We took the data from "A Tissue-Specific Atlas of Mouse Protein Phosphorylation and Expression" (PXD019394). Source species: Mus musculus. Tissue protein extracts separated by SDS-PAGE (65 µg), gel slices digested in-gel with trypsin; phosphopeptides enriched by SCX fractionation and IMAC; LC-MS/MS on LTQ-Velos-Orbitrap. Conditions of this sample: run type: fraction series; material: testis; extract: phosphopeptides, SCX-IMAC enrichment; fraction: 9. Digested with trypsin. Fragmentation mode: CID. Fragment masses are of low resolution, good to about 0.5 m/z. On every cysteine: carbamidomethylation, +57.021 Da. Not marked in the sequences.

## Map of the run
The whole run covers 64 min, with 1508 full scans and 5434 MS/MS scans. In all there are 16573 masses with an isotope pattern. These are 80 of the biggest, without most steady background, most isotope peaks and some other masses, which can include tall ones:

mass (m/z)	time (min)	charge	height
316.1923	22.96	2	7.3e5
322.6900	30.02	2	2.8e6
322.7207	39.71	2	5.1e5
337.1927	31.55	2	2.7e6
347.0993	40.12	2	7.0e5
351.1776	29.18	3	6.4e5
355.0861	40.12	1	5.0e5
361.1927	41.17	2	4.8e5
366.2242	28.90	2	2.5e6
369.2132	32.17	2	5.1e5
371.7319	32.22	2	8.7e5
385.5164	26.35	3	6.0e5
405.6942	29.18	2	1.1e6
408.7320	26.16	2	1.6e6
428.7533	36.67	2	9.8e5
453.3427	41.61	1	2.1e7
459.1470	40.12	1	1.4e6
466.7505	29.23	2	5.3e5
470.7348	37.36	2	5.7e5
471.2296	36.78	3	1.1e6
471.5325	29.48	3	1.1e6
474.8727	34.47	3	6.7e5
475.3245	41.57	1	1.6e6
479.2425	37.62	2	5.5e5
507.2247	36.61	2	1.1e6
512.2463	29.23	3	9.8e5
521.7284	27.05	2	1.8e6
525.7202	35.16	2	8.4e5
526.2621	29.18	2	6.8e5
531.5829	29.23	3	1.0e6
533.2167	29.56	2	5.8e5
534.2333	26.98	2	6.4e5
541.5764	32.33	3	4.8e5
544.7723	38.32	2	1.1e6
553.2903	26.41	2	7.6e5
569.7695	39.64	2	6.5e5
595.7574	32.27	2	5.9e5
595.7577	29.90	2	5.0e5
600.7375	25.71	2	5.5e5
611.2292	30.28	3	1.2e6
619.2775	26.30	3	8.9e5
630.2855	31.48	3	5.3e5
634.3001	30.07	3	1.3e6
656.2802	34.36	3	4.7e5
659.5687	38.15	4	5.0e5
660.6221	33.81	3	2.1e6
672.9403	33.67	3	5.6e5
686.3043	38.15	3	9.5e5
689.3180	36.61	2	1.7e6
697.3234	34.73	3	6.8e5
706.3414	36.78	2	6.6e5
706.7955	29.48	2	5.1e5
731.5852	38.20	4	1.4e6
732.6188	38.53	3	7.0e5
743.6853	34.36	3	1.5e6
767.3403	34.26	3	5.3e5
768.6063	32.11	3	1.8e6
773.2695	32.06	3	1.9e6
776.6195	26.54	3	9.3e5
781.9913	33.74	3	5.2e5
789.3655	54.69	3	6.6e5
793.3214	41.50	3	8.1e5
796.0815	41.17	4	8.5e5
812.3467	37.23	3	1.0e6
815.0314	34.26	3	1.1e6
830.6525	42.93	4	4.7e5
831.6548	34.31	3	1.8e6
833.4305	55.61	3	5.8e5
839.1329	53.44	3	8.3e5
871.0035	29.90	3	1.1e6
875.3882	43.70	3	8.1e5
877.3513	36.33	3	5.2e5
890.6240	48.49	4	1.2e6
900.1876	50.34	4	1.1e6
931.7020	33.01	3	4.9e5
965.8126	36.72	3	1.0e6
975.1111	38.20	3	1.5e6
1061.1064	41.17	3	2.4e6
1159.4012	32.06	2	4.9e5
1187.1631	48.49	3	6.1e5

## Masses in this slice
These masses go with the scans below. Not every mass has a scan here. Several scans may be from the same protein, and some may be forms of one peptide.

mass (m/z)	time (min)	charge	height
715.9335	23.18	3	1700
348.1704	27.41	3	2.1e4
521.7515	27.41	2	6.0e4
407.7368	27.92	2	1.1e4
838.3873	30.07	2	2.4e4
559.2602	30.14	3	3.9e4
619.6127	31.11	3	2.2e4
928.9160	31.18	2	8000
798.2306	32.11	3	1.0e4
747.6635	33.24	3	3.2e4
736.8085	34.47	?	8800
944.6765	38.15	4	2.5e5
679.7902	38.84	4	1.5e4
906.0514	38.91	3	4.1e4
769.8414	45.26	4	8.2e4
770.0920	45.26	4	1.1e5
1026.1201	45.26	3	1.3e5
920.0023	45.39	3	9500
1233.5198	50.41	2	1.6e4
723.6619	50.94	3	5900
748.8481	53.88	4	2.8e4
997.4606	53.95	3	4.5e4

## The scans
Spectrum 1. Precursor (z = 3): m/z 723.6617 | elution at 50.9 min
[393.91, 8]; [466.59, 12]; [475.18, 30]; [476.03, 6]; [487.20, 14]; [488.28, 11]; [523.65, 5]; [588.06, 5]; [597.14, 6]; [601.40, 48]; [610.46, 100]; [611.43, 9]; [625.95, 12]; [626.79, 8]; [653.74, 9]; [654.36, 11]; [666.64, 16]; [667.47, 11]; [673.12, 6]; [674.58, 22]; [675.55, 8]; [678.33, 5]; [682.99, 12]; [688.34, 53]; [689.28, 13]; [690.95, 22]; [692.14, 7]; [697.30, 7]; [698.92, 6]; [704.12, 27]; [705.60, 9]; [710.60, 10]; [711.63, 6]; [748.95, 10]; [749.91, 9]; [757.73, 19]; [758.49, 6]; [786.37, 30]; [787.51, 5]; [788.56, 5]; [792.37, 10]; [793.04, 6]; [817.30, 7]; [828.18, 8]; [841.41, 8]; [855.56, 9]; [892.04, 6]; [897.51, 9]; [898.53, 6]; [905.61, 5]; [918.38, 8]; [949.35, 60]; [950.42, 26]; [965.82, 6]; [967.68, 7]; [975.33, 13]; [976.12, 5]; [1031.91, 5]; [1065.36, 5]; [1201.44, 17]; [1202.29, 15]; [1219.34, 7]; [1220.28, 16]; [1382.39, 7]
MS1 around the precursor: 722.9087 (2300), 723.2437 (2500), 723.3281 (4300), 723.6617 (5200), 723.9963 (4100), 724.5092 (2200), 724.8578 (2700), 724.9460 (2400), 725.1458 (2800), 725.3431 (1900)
Peak labels:
487.20: y4
654.36: y5 +S[+79.9663]
817.30: y6 +Y
918.38: y7 +T
975.33: y8 +G
1219.34: y10 +PF
610.46: y10(2+)
1382.39: y11 +Y
892.04: y15(2+)
786.37: b7
393.91: b7(2+)
475.18: b8(2+) +Y
523.65: b9(2+) +P
625.95: b11(2+) +FG
757.73: b13(2+) +TY
1201.44: y10-H2O
601.40: y10-H2O(2+)
682.99: y11-H2O(2+)
792.37: b14-H3PO4(2+)
949.35: y16(2+) or b8
690.95: prec-H3PO4(3+)
787.51: b7 M+1
1202.29: y10-H2O M+1
Best hit: RNDSSILYPFGTYS[+79.9663]PQDK isolated at M+1 - 0.95
Protein: Partitioning defective 3 homolog B (Pard3b, Q9CSB4)

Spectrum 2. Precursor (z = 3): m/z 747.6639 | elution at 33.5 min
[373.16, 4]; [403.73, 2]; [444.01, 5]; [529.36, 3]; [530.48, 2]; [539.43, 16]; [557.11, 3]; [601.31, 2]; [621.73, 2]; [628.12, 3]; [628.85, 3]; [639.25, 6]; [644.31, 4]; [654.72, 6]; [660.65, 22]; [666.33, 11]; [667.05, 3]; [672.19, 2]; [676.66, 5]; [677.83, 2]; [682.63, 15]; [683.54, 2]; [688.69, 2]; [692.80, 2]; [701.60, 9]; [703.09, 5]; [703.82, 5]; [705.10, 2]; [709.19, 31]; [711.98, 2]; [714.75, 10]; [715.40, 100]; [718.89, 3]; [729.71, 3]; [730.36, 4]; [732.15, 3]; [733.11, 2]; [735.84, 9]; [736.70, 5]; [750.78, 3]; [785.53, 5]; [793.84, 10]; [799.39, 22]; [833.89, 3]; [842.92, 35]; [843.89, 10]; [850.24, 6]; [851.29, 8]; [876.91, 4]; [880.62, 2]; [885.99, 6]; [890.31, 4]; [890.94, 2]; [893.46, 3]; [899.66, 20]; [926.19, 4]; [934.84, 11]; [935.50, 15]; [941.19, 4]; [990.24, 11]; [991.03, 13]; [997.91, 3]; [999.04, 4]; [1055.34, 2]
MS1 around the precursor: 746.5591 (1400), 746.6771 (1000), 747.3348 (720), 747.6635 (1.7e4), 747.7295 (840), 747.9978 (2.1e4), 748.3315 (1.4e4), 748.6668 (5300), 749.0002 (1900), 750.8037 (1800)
Peak labels:
639.25: y5
893.46: y7 +SS[+79.9663]
539.43: y9(2+) +PS
799.39: y13(2+)
842.92: y14(2+) +S
899.66: y15(2+) +I
934.84: y16(2+) +A
999.04: y17(2+) +Q
373.16: b3 +MLQ
644.31: b6 +AIS
885.99: y16-H3PO4(2+)
709.19: b13-H2O(2+)
715.40: prec-H3PO4(3+)
Best hit: MLQAISPKQS[+79.9663]PSSS[+79.9663]PTHER - 0.65; alternatively MLQAISPKQS[+79.9663]PSSSPT[+79.9663]HER - 0.10; alternatively MLQAISPKQSPS[+79.9663]SS[+79.9663]PTHER - 0.10; alternatively MLQAISPKQS[+79.9663]PSS[+79.9663]SPTHER - 0.05
The fragments leave the site open.
Protein: Choline-phosphate cytidylyltransferase A (Pcyt1a, P49586)

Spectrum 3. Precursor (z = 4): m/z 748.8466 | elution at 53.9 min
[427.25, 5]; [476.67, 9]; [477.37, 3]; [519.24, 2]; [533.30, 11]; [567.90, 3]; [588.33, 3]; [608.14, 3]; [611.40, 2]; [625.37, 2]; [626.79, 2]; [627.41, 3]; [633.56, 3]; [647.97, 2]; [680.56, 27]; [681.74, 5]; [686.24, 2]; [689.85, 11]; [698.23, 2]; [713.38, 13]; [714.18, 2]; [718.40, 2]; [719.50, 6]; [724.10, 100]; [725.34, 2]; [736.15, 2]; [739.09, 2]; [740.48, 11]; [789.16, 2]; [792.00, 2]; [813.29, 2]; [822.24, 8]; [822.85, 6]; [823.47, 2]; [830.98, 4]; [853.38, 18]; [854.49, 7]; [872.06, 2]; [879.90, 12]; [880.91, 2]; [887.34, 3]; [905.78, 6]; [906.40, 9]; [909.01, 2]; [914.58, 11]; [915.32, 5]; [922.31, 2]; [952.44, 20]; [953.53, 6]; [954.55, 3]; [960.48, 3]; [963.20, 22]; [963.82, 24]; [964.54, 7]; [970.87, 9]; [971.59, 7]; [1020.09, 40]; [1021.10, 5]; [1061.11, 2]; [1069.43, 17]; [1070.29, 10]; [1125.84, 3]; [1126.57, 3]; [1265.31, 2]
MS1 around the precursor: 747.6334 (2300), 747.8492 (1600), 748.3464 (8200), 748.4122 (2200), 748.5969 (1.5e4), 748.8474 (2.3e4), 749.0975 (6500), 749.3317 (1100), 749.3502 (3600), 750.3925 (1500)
Peak labels:
588.33: y10(2+)
822.24: y14(2+)
879.90: y15(2+) +D
963.20: y16(2+) +S[+79.9663]
1020.09: y17(2+) +I
1069.43: y18(2+) +V
713.38: y18(3+)
1125.84: y19(2+) +I
627.41: b5
740.48: b6 +L
853.38: b7 +I
952.44: b8 +V
476.67: b8(2+)
533.30: b9(2+) +I
906.40: b23(3+)
830.98: y15-H3PO4(2+)
914.58: y16-H3PO4(2+)
970.87: y17-H3PO4(2+)
567.90: b10-H3PO4(2+)
680.56: y17(3+) or y18-H3PO4(3+)
724.10: prec-H3PO4(4+)
854.49: b7 M+1
953.53: b8 M+1
Best hit: RLEDLLIVIS[+79.9663]DS[+79.9663]DGEETKEENGLQK isolated at M+2 - 0.70; alternatively RLEDLLIVIS[+79.9663]DSDGEET[+79.9663]KEENGLQK isolated at M+2 - 0.15; alternatively RLEDLLIVIS[+79.9663]DS[+79.9663]DGEETKEEN[+0.9840]GLQK isolated at M+1 - 0.10
Protein: BRCA1-A complex subunit RAP80 (Uimc1, Q5U5Q9)

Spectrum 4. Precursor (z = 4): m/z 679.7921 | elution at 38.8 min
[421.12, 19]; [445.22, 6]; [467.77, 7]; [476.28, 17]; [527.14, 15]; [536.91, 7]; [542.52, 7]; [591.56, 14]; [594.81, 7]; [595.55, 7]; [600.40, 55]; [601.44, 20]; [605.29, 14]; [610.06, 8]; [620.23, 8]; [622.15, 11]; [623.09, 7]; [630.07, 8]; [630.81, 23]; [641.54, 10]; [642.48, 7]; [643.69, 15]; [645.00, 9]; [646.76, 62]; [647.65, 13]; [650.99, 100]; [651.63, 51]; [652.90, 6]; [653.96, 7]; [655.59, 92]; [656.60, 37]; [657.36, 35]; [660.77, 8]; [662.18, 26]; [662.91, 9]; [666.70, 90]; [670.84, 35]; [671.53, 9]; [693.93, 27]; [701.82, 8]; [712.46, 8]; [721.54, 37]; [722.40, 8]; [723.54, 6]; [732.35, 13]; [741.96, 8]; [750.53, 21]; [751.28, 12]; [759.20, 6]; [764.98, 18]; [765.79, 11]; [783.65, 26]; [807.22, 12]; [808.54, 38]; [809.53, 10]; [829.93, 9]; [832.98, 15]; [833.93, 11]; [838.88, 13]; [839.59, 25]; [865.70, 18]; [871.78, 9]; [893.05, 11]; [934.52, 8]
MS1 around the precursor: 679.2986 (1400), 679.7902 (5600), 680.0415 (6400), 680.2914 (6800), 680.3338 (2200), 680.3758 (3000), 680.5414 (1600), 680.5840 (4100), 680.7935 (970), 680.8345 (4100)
Peak labels:
600.40: y10(2+)
721.54: y12(2+) +EI
764.98: y13(2+) +S
808.54: y14(2+) +S
865.70: y15(2+) +N
622.15: b5
594.81: b10(2+)
759.20: b13(2+) +SEI
832.98: b14(2+) +F
445.22: b8-H3PO4(2+)
653.96: b12-H3PO4(2+)
655.59: prec-H3PO4(4+)
Best hit: NSS[+79.9663]PRS[+79.9663]PTNSSEIFTPAHEENVR - 0.60; alternatively NS[+79.9663]SPRS[+79.9663]PTNSSEIFTPAHEENVR - 0.20; alternatively NS[+79.9663]S[+79.9663]PRSPTNSSEIFTPAHEENVR - 0.10
The fragments leave the site open.
Protein: Mapk-regulated corepressor-interacting protein 1 (Mcrip1, Q3UGS4)

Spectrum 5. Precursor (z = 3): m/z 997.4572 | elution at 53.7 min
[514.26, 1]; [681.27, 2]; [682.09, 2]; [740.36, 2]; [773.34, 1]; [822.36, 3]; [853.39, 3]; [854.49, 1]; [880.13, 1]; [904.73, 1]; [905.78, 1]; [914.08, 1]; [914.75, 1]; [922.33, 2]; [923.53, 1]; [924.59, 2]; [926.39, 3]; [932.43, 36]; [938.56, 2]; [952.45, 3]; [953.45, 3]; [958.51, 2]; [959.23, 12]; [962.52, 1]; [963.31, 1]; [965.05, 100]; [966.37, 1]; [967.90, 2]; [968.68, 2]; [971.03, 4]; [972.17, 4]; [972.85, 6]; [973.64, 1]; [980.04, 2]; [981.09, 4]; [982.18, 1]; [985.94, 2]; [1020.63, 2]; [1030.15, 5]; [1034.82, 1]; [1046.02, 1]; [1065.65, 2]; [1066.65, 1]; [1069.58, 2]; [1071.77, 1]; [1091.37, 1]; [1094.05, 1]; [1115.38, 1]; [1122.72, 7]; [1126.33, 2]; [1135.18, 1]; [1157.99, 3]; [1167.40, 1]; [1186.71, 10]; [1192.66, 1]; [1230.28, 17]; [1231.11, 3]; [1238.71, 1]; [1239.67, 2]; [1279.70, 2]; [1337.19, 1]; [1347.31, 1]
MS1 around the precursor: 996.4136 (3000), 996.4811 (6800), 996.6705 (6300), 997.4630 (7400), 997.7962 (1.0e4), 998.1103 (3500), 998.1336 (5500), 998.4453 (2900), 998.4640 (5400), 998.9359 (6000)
Peak labels:
681.27: y12(2+)
822.36: y14(2+) +S[+79.9663]D
853.39: b7
952.45: b8 +V
1065.65: b9 +I
972.85: b16(2+)
971.03: y17-H3PO4(2+)
1230.28: y21-H2O(2+)
965.05: prec-H3PO4(3+)
854.49: b7 M+1
1066.65: b9 M+1
Best hit: RLEDLLIVIS[+79.9663]DS[+79.9663]DGEETKEENGLQK - 0.75; alternatively RLEDLLIVIS[+79.9663]DSDGEET[+79.9663]KEENGLQK - 0.10
The fragments leave the site open.
Protein: BRCA1-A complex subunit RAP80 (Uimc1, Q5U5Q9)

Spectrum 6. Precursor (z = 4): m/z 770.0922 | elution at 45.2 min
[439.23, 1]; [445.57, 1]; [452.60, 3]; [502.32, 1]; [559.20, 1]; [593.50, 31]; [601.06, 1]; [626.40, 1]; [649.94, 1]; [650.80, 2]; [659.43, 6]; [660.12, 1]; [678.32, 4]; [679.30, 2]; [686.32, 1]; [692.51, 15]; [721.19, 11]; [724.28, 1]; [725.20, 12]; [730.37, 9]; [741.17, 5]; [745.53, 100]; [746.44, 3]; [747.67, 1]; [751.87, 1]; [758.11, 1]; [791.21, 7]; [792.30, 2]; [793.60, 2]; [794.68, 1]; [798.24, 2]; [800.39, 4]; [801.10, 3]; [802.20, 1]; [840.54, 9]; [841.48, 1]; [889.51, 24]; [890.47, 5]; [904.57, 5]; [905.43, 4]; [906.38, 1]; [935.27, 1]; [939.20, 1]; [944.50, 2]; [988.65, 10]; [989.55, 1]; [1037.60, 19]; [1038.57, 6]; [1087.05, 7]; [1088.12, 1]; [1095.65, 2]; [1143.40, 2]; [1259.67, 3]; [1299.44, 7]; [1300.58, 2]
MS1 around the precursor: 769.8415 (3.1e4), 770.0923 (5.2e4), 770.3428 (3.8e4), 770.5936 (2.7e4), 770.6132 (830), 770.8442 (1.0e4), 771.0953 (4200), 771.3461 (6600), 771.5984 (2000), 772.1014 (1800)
Peak labels:
889.51: y15(2+)
593.50: y15(3+)
1037.60: y17(2+) +S[+79.9663]E
1087.05: y18(2+) +V
725.20: y18(3+)
800.39: y20(3+) +II
678.32: b6
791.21: b7 +I
904.57: b8 +I
452.60: b8(2+)
1299.44: b11 +VS[+79.9663]E
988.65: y17-H3PO4(2+)
659.43: y17-H3PO4(3+)
840.54: y15-H3PO4(2+) or y14(2+)
745.53: prec-H3PO4(4+)
679.30: b6 M+1
792.30: b7 M+1
905.43: b8 M+1
1300.58: b11 M+1
Best hit: FSKDTVIIVS[+79.9663]EPSEDEES[+79.9663]HDLPSVTR isolated at M+1 - 0.60; alternatively FSKDTVIIVS[+79.9663]EPSEDEESHDLPS[+79.9663]VTR isolated at M+1 - 0.10; alternatively FSKDTVIIVS[+79.9663]EPS[+79.9663]EDEESHDLPSVTR isolated at M+1 - 0.05; alternatively FSKDTVIIVS[+79.9663]EPSEDEESHDLPSVT[+79.9663]R isolated at M+1 - 0.05; alternatively anything else - 0.20
The fragments leave the site open.
Protein: SWI/SNF-related matrix-associated actin-dependent regulator of chromatin subfamily A containing DEAD/H box 1 (Smarcad1, Q04692)

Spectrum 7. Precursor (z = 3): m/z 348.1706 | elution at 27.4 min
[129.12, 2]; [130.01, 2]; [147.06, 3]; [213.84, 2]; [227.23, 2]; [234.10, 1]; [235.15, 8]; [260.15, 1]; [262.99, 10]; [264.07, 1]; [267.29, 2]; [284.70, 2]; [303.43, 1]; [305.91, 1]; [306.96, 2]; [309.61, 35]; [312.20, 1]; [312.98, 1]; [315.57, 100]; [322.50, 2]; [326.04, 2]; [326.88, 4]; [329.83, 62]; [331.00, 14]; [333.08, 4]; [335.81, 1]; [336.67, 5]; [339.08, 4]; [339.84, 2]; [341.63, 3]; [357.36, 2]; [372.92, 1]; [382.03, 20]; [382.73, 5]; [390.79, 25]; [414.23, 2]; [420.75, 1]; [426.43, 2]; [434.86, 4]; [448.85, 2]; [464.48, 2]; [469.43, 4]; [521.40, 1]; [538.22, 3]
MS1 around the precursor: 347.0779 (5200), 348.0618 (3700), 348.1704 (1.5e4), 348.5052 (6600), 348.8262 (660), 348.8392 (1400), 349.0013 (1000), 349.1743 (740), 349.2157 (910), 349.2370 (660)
Peak labels:
147.06: y1 +K
326.88: y5(2+)
390.79: y6(2+) +Q
464.48: y7(2+) +F
262.99: b2 +DF
339.08: y3-H2O
213.84: y4-H3PO4(2+)
341.63: y6-H3PO4(2+)
235.15: a2
382.03: y6-H2O(2+) or y6-NH3(2+)
315.57: prec-H3PO4(3+)
Best hit: DFQKS[+79.9663]PIK - 0.99
Protein: BRCA1-A complex subunit RAP80 (Uimc1, Q5U5Q9)

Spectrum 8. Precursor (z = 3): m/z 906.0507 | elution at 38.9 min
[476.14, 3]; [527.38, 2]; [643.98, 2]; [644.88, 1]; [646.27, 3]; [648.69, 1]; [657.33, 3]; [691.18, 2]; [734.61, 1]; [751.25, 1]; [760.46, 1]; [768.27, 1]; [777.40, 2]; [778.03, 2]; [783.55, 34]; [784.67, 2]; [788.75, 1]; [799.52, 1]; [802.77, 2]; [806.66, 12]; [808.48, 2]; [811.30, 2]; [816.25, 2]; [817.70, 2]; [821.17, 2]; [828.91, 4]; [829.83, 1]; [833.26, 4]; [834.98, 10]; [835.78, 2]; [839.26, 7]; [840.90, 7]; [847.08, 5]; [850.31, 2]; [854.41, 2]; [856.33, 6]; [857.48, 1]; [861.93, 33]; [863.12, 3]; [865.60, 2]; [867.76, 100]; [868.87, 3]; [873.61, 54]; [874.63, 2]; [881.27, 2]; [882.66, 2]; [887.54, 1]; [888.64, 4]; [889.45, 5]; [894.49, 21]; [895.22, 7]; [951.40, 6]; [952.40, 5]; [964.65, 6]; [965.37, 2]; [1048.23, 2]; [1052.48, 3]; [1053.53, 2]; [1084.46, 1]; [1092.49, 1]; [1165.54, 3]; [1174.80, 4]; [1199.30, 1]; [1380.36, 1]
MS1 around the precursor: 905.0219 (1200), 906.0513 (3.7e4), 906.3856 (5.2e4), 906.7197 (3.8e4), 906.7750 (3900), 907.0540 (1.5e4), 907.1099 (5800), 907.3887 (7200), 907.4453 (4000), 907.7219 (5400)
Peak labels:
646.27: y5
951.40: y8 +PAH
1052.48: y9 +T
964.65: y17(2+)
1174.80: y20(2+) +PRS[+79.9663]
806.66: y21-H3PO4(3+)
889.45: b8-H3PO4
783.55: y6 or y20(3+)
873.61: prec-H3PO4(3+)
Best hit: NSS[+79.9663]PRS[+79.9663]PTNSSEIFTPAHEENVR - 0.60; alternatively NS[+79.9663]SPRS[+79.9663]PTNSSEIFTPAHEENVR - 0.20; alternatively NS[+79.9663]S[+79.9663]PRSPTNSSEIFTPAHEENVR - 0.10
The fragments leave the site open.
Protein: Mapk-regulated corepressor-interacting protein 1 (Mcrip1, Q3UGS4)

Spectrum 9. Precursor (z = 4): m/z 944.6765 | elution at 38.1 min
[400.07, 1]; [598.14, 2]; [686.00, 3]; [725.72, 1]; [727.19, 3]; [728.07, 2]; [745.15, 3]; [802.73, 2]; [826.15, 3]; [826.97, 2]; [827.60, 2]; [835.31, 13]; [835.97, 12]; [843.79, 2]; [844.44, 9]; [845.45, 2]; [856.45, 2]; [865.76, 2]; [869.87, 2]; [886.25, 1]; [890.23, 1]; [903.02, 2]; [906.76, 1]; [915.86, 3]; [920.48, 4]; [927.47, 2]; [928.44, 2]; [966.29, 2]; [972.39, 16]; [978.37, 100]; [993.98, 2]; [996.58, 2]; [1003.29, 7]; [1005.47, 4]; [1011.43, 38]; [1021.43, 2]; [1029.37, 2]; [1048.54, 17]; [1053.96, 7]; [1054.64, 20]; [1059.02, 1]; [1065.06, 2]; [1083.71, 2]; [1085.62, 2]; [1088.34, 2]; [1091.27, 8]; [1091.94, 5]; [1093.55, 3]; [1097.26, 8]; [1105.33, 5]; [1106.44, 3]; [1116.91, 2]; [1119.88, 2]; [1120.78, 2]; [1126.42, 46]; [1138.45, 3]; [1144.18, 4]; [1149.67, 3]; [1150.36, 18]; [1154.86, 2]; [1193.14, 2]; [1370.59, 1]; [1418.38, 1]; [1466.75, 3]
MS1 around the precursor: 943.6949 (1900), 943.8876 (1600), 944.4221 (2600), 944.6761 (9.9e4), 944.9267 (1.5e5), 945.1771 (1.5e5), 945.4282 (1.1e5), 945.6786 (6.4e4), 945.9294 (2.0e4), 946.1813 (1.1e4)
Peak labels:
1105.33: y9
686.00: y11(2+) +HQ
835.31: y14(2+) +PSD
1119.88: y20(2+)
1466.75: y26(2+)
978.37: y26(3+)
1011.43: y27(3+) +V
1126.42: y30(3+) +SEE
745.15: b8
844.44: b9 +V
972.39: y26-H2O(3+)
1091.27: y29-H2O(3+)
598.14: b7-H2O
727.19: b8-H2O
1048.54: y28-H2O(3+) or y28-NH3(3+)
728.07: b8-H2O M+1
845.45: b9 M+1
1106.44: y9 M+1
Best hit: AGAEASEEVPQTS[+79.9663]LSSARPGTPSDHQPQEATQFER - 0.30; alternatively AGAEASEEVPQTSLS[+79.9663]SARPGTPSDHQPQEATQFER - 0.20; alternatively AGAEASEEVPQT[+79.9663]SLSSARPGTPSDHQPQEATQFER - 0.20; alternatively AGAEASEEVPQTSLSSARPGT[+79.9663]PSDHQPQEATQFER - 0.10; alternatively anything else - 0.20
The fragments leave the site open.
Protein: GRB10-interacting GYF protein 2 (Gigyf2, Q6Y7W8), if the peptide is right

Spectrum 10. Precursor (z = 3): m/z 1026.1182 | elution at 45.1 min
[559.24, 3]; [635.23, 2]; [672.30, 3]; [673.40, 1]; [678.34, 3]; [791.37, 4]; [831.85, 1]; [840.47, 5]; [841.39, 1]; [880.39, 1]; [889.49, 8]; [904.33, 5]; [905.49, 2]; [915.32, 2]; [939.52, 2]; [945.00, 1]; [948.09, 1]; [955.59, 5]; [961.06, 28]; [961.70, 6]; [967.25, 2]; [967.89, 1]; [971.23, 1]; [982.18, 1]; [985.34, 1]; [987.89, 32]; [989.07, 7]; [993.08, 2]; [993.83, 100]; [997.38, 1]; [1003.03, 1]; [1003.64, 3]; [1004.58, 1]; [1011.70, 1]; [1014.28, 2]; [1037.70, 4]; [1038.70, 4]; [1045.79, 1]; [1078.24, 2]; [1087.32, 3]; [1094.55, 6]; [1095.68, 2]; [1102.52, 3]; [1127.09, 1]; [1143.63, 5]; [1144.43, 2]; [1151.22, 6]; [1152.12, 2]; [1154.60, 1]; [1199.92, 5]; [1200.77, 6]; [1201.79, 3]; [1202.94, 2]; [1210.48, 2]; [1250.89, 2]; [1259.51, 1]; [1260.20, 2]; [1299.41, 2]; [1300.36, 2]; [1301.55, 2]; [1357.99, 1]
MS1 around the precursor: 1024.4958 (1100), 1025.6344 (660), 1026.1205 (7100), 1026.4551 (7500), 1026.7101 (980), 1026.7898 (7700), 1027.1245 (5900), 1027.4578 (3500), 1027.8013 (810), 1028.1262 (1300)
Peak labels:
559.24: y5
672.30: y6 +L
889.49: y15(2+)
1143.63: y19(2+)
1199.92: y20(2+) +I
678.34: b6
791.37: b7 +I
1003.64: b9 +IV
840.47: y15-H3PO4(2+)
1094.55: y19-H3PO4(2+)
1151.22: y20-H3PO4(2+)
1200.77: y21-H3PO4(2+)
993.83: prec-H3PO4(3+)
673.40: y6 M+1
1004.58: b9 M+1
Best hit: FSKDTVIIVS[+79.9663]EPS[+79.9663]EDEESHDLPSVTR - 0.70; alternatively FSKDTVIIVS[+79.9663]EPSEDEES[+79.9663]HDLPSVTR - 0.15; alternatively FSKDTVIIVSEPS[+79.9663]EDEES[+79.9663]HDLPSVTR - 0.10
The fragments leave the site open.
Protein: SWI/SNF-related matrix-associated actin-dependent regulator of chromatin subfamily A containing DEAD/H box 1 (Smarcad1, Q04692)

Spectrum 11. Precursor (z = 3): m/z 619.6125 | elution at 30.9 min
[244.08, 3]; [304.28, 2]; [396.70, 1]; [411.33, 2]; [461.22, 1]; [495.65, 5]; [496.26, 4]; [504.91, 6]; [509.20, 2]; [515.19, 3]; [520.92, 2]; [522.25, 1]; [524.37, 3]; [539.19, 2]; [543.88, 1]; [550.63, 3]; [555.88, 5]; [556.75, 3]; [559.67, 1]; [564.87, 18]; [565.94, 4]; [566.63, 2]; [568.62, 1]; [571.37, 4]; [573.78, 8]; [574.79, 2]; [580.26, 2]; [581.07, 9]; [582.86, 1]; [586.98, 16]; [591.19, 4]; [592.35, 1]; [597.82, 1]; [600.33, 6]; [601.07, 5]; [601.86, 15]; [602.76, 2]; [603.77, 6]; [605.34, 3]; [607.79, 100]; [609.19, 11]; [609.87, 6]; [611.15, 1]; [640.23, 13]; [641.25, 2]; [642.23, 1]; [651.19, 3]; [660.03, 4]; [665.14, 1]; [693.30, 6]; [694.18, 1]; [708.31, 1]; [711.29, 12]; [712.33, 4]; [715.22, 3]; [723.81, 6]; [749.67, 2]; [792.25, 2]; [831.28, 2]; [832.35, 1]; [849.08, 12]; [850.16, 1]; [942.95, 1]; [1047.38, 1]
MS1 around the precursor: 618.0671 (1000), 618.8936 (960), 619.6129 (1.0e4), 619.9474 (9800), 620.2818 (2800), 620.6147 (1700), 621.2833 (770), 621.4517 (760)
Peak labels:
244.08: y2 +PK
539.19: y4 +QS[+79.9663]
640.23: y5 +T
711.29: y6 +A
504.91: y9(2+) +PTV
524.37: b10(2+)
573.78: b11(2+) +V
609.19: b12(2+) +A
660.03: b13(2+) +T
693.30: y6-H2O
831.28: b8-H2O
515.19: b10-H2O(2+)
564.87: b11-H2O(2+)
600.33: b12-H2O(2+)
849.08: y15-H2O(2+) or b8
586.98: prec-H3PO4(3+)
641.25: y5 M+1
694.18: y6-H2O M+1
832.35: b8-H2O M+1
Best hit: AAMHTYSSPTVATQS[+79.9663]PK - 0.98
Protein: Probable ATP-dependent RNA helicase DDX20 (Ddx20, Q9JJY4)

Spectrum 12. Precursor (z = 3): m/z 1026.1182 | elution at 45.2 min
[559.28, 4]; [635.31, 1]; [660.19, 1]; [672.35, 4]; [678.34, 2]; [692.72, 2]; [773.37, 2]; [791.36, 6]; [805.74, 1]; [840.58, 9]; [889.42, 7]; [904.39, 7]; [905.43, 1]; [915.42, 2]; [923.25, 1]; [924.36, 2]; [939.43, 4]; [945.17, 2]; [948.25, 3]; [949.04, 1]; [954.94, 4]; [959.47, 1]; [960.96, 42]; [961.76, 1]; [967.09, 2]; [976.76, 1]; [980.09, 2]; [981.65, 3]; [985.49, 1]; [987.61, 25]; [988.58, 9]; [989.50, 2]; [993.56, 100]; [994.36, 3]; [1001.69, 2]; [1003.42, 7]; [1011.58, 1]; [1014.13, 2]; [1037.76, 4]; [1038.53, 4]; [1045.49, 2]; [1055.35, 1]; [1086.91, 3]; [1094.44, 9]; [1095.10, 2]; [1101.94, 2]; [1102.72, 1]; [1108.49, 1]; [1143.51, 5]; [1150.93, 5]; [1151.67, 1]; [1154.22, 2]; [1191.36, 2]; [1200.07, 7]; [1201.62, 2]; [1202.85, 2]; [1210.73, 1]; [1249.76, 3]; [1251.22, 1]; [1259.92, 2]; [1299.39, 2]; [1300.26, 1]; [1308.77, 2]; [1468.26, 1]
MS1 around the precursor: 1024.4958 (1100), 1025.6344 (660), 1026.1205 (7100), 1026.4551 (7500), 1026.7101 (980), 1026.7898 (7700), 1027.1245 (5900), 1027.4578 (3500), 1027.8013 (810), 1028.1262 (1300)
Peak labels:
559.28: y5
672.35: y6 +L
692.72: y12(2+)
889.42: y15(2+) +PS[+79.9663]E
1086.91: y18(2+) +VS[+79.9663]E
1143.51: y19(2+) +I
1200.07: y20(2+) +I
678.34: b6
791.36: b7 +I
1003.42: b9 +IV
1094.44: y19-H3PO4(2+)
1150.93: y20-H3PO4(2+)
1308.77: y23-H3PO4(2+)
1201.62: b11-H3PO4
993.56: prec-H3PO4(3+)
Best hit: FSKDTVIIVS[+79.9663]EPS[+79.9663]EDEESHDLPSVTR - 0.98
Protein: SWI/SNF-related matrix-associated actin-dependent regulator of chromatin subfamily A containing DEAD/H box 1 (Smarcad1, Q04692)

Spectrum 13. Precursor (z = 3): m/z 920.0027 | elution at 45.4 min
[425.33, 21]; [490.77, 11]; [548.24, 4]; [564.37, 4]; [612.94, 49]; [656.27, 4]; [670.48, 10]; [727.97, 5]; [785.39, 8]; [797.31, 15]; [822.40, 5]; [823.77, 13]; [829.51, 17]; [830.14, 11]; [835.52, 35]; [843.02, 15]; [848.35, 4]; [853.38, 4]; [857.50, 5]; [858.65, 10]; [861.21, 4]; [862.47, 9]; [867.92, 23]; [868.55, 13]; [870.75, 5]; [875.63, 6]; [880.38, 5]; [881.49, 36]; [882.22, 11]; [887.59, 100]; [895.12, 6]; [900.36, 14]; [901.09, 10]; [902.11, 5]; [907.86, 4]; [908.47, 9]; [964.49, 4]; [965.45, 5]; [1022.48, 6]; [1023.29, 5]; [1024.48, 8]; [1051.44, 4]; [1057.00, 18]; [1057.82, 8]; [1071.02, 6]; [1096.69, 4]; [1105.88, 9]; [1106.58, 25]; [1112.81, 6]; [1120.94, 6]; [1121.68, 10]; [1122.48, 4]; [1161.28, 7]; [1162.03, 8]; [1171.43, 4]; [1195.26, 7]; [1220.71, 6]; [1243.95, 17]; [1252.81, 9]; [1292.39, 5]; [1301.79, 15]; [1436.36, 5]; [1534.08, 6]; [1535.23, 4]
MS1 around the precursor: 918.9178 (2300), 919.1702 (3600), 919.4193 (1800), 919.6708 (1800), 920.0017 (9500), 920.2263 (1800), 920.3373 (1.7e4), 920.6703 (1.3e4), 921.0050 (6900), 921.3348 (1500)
Peak labels:
425.33: y7(2+)
490.77: y8(2+) +M
564.37: y9(2+) +F
612.94: y10(2+) +P
670.48: y11(2+) +D
727.97: y12(2+) +D
785.39: y13(2+) +D
843.02: y14(2+) +D
900.36: y15(2+) +D
1022.48: y17(2+) +DE
1105.88: y18(2+) +S[+79.9663]
1301.79: y21(2+) +DFE
548.24: b5
830.14: b7 +S[+79.9663]D
1057.00: y18-H3PO4(2+)
1121.68: y19-H3PO4(2+)
1252.81: y21-H3PO4(2+)
835.52: y21-H3PO4(3+)
861.21: b8-H3PO4
1171.43: b10-H2O
1243.95: y20(2+) or b22-H3PO4(2+)
887.59: prec-H3PO4(3+)
Best hit: GVDFES[+79.9663]DEDDDDDPFMSSSCPRR - 0.99
Protein: Double-strand break repair protein MRE11 (Mre11, Q61216)

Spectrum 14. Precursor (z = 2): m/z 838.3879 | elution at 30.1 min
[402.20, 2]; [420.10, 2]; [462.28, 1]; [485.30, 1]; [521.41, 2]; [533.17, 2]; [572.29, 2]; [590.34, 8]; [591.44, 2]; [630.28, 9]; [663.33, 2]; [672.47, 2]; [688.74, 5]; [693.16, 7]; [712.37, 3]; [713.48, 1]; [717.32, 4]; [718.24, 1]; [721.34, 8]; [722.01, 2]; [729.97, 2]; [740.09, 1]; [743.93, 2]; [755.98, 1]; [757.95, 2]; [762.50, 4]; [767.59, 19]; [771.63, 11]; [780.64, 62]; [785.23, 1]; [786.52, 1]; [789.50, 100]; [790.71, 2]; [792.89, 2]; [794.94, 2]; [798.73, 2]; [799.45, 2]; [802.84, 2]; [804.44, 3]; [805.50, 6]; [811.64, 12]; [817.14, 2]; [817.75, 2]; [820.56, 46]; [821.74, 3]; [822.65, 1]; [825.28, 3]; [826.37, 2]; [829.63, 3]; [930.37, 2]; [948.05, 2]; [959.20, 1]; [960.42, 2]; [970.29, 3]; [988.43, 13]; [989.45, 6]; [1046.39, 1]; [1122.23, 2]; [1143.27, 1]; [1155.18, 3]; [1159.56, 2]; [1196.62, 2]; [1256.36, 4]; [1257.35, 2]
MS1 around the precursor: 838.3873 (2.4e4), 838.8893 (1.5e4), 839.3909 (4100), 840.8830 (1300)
Peak labels:
630.28: y6
717.32: y7 +S
804.44: y8 +S
988.43: y10 +PS
1256.36: y12 +TS[+79.9663]
721.34: y14(2+) +GK
420.10: b4
521.41: b5 +T
970.29: y10-H2O
590.34: b6-H3PO4
789.50: prec-H3PO4(2+)
591.44: b6-H3PO4 M+1
718.24: y7 M+1
989.45: y10 M+1
1257.35: y12 M+1
Best hit: FSGKTS[+79.9663]PSSSPASLSR - 0.98
Protein: Choline-phosphate cytidylyltransferase A (Pcyt1a, P49586)

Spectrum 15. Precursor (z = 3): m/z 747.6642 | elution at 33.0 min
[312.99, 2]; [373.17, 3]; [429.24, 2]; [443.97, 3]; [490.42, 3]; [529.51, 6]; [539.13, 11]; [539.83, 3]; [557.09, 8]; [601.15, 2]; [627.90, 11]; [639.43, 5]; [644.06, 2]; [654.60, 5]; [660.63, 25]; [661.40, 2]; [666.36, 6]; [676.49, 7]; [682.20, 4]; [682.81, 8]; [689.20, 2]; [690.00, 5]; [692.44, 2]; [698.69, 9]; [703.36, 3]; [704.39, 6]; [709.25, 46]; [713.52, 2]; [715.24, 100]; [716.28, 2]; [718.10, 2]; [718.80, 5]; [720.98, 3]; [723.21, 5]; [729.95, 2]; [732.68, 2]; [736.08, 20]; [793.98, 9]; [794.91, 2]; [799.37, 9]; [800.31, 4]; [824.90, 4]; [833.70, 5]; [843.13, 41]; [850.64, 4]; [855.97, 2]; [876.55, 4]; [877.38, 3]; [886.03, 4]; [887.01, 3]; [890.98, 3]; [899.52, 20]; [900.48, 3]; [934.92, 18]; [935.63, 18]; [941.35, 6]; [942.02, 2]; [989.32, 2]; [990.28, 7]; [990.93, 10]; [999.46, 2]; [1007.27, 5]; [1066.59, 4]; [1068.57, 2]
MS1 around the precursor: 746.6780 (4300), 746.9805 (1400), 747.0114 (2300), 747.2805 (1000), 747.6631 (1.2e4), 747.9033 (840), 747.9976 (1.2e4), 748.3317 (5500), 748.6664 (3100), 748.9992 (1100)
Peak labels:
639.43: y5
539.13: y9(2+)
799.37: y13(2+)
843.13: y14(2+) +S
899.52: y15(2+) +I
934.92: y16(2+) +A
373.17: b3 +MLQ
793.98: y14-H3PO4(2+)
886.03: y16-H3PO4(2+)
1066.59: b10-H3PO4
709.25: b13-H2O(2+)
660.63: y17-H2O(3+) or y17-NH3(3+)
715.24: prec-H3PO4(3+)
Best hit: MLQAISPKQS[+79.9663]PSSS[+79.9663]PTHER - 0.50; alternatively MLQAISPKQS[+79.9663]PSS[+79.9663]SPTHER - 0.10; alternatively MLQAIS[+79.9663]PKQSPSSS[+79.9663]PTHER - 0.10; alternatively MLQAISPKQS[+79.9663]PS[+79.9663]SSPTHER - 0.05; alternatively anything else - 0.25
The fragments leave the site open.
Protein: Choline-phosphate cytidylyltransferase A (Pcyt1a, P49586), if the peptide is right

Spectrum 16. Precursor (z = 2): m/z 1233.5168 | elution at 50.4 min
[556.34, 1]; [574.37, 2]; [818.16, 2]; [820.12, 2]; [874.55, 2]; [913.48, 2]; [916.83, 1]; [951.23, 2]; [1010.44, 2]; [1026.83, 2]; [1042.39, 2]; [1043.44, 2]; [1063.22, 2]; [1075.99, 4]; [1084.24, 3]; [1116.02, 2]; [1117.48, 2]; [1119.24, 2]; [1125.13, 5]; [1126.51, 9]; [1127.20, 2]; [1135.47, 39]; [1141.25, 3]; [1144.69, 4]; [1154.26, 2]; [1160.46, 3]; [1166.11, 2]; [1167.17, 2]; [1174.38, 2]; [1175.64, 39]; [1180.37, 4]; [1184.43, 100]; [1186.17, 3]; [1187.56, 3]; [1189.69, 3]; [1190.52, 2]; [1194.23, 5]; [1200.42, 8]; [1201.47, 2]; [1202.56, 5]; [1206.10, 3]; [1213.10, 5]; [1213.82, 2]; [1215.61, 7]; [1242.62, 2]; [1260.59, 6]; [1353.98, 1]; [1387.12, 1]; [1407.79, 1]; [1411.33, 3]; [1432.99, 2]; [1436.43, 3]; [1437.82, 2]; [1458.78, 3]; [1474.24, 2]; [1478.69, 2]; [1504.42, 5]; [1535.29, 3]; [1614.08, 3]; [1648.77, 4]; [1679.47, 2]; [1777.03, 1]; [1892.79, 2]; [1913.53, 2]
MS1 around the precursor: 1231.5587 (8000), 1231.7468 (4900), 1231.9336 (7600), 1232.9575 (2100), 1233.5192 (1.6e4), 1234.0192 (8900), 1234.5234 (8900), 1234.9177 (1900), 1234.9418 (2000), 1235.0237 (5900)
Peak labels:
818.16: y7
1260.59: y11
1504.42: y13 +ED
1913.53: y16 +S[+79.9663]EL
1206.10: b9
1535.29: b12 +LSE
1043.44: y9-NH3
1679.47: b14-H3PO4
1075.99: b18-H3PO4(2+)
1063.22: a8
1184.43: prec-H3PO4(2+)
Best hit: RNDS[+79.9663]S[+79.9663]ELEDLSELEDLKDAK - 0.55; alternatively RNDS[+79.9663]SELEDLS[+79.9663]ELEDLKDAK - 0.20; alternatively RNDSS[+79.9663]ELEDLS[+79.9663]ELEDLKDAK - 0.15
The fragments leave the site open.
Protein: SWI/SNF-related matrix-associated actin-dependent regulator of chromatin subfamily A containing DEAD/H box 1 (Smarcad1, Q04692)

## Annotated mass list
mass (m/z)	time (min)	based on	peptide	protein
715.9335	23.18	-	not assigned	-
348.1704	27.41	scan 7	DFQKS[+79.9663]PIK	Uimc1
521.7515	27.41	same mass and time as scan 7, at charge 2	DFQKS[+79.9663]PIK	Uimc1
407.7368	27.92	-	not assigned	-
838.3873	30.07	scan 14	FSGKTS[+79.9663]PSSSPASLSR	Pcyt1a
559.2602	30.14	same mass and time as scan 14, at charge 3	FSGKTS[+79.9663]PSSSPASLSR	Pcyt1a
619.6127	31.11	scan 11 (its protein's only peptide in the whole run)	AAMHTYSSPTVATQS[+79.9663]PK	Ddx20 (rests on one peptide)
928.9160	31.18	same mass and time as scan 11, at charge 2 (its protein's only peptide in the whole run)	AAMHTYSSPTVATQS[+79.9663]PK	Ddx20 (rests on one peptide)
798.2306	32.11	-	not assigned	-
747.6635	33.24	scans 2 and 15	MLQAISPKQS[+79.9663]PSSS[+79.9663]PTHER (site uncertain)	Pcyt1a
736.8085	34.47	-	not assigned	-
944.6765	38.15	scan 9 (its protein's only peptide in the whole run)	AGAEASEEVPQTS[+79.9663]LSSARPGTPSDHQPQEATQFER (only a guess)	Gigyf2, if the peptide is right (rests on one peptide)
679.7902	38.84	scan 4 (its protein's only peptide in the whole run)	NSS[+79.9663]PRS[+79.9663]PTNSSEIFTPAHEENVR (site uncertain)	Mcrip1 (rests on one peptide)
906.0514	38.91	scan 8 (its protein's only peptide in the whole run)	NSS[+79.9663]PRS[+79.9663]PTNSSEIFTPAHEENVR (site uncertain)	Mcrip1 (rests on one peptide)
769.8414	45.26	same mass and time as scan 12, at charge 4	FSKDTVIIVS[+79.9663]EPS[+79.9663]EDEESHDLPSVTR	Smarcad1
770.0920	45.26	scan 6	FSKDTVIIVS[+79.9663]EPSEDEES[+79.9663]HDLPSVTR isolated at M+1 (site uncertain)	Smarcad1
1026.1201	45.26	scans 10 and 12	FSKDTVIIVS[+79.9663]EPS[+79.9663]EDEESHDLPSVTR	Smarcad1
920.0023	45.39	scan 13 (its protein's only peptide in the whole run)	GVDFES[+79.9663]DEDDDDDPFMSSSCPRR	Mre11 (rests on one peptide)
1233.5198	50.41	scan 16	RNDS[+79.9663]S[+79.9663]ELEDLSELEDLKDAK (site uncertain)	Smarcad1
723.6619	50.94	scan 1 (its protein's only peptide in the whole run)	RNDSSILYPFGTYS[+79.9663]PQDK isolated at M+1	Pard3b (rests on one peptide)
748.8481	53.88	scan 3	RLEDLLIVIS[+79.9663]DS[+79.9663]DGEETKEENGLQK isolated at M+2 (modification uncertain)	Uimc1
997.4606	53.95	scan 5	RLEDLLIVIS[+79.9663]DS[+79.9663]DGEETKEENGLQK (site uncertain)	Uimc1

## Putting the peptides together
- Scans 2 and 14: 2 peptides of Choline-phosphate cytidylyltransferase A (Pcyt1a, P49586). These scans cover residues 310-328 and 338-353 of its 367 residues. Scan 15 may belong here too.
- Scans 3, 5 and 7: 2 peptides of BRCA1-A complex subunit RAP80 (Uimc1, Q5U5Q9). These scans cover residues 35-59 and 375-382 of its 727 residues.
- Scans 6, 10, 12 and 16: 2 peptides of SWI/SNF-related matrix-associated actin-dependent regulator of chromatin subfamily A containing DEAD/H box 1 (Smarcad1, Q04692). These scans cover residues 115-160 of its 1021 residues.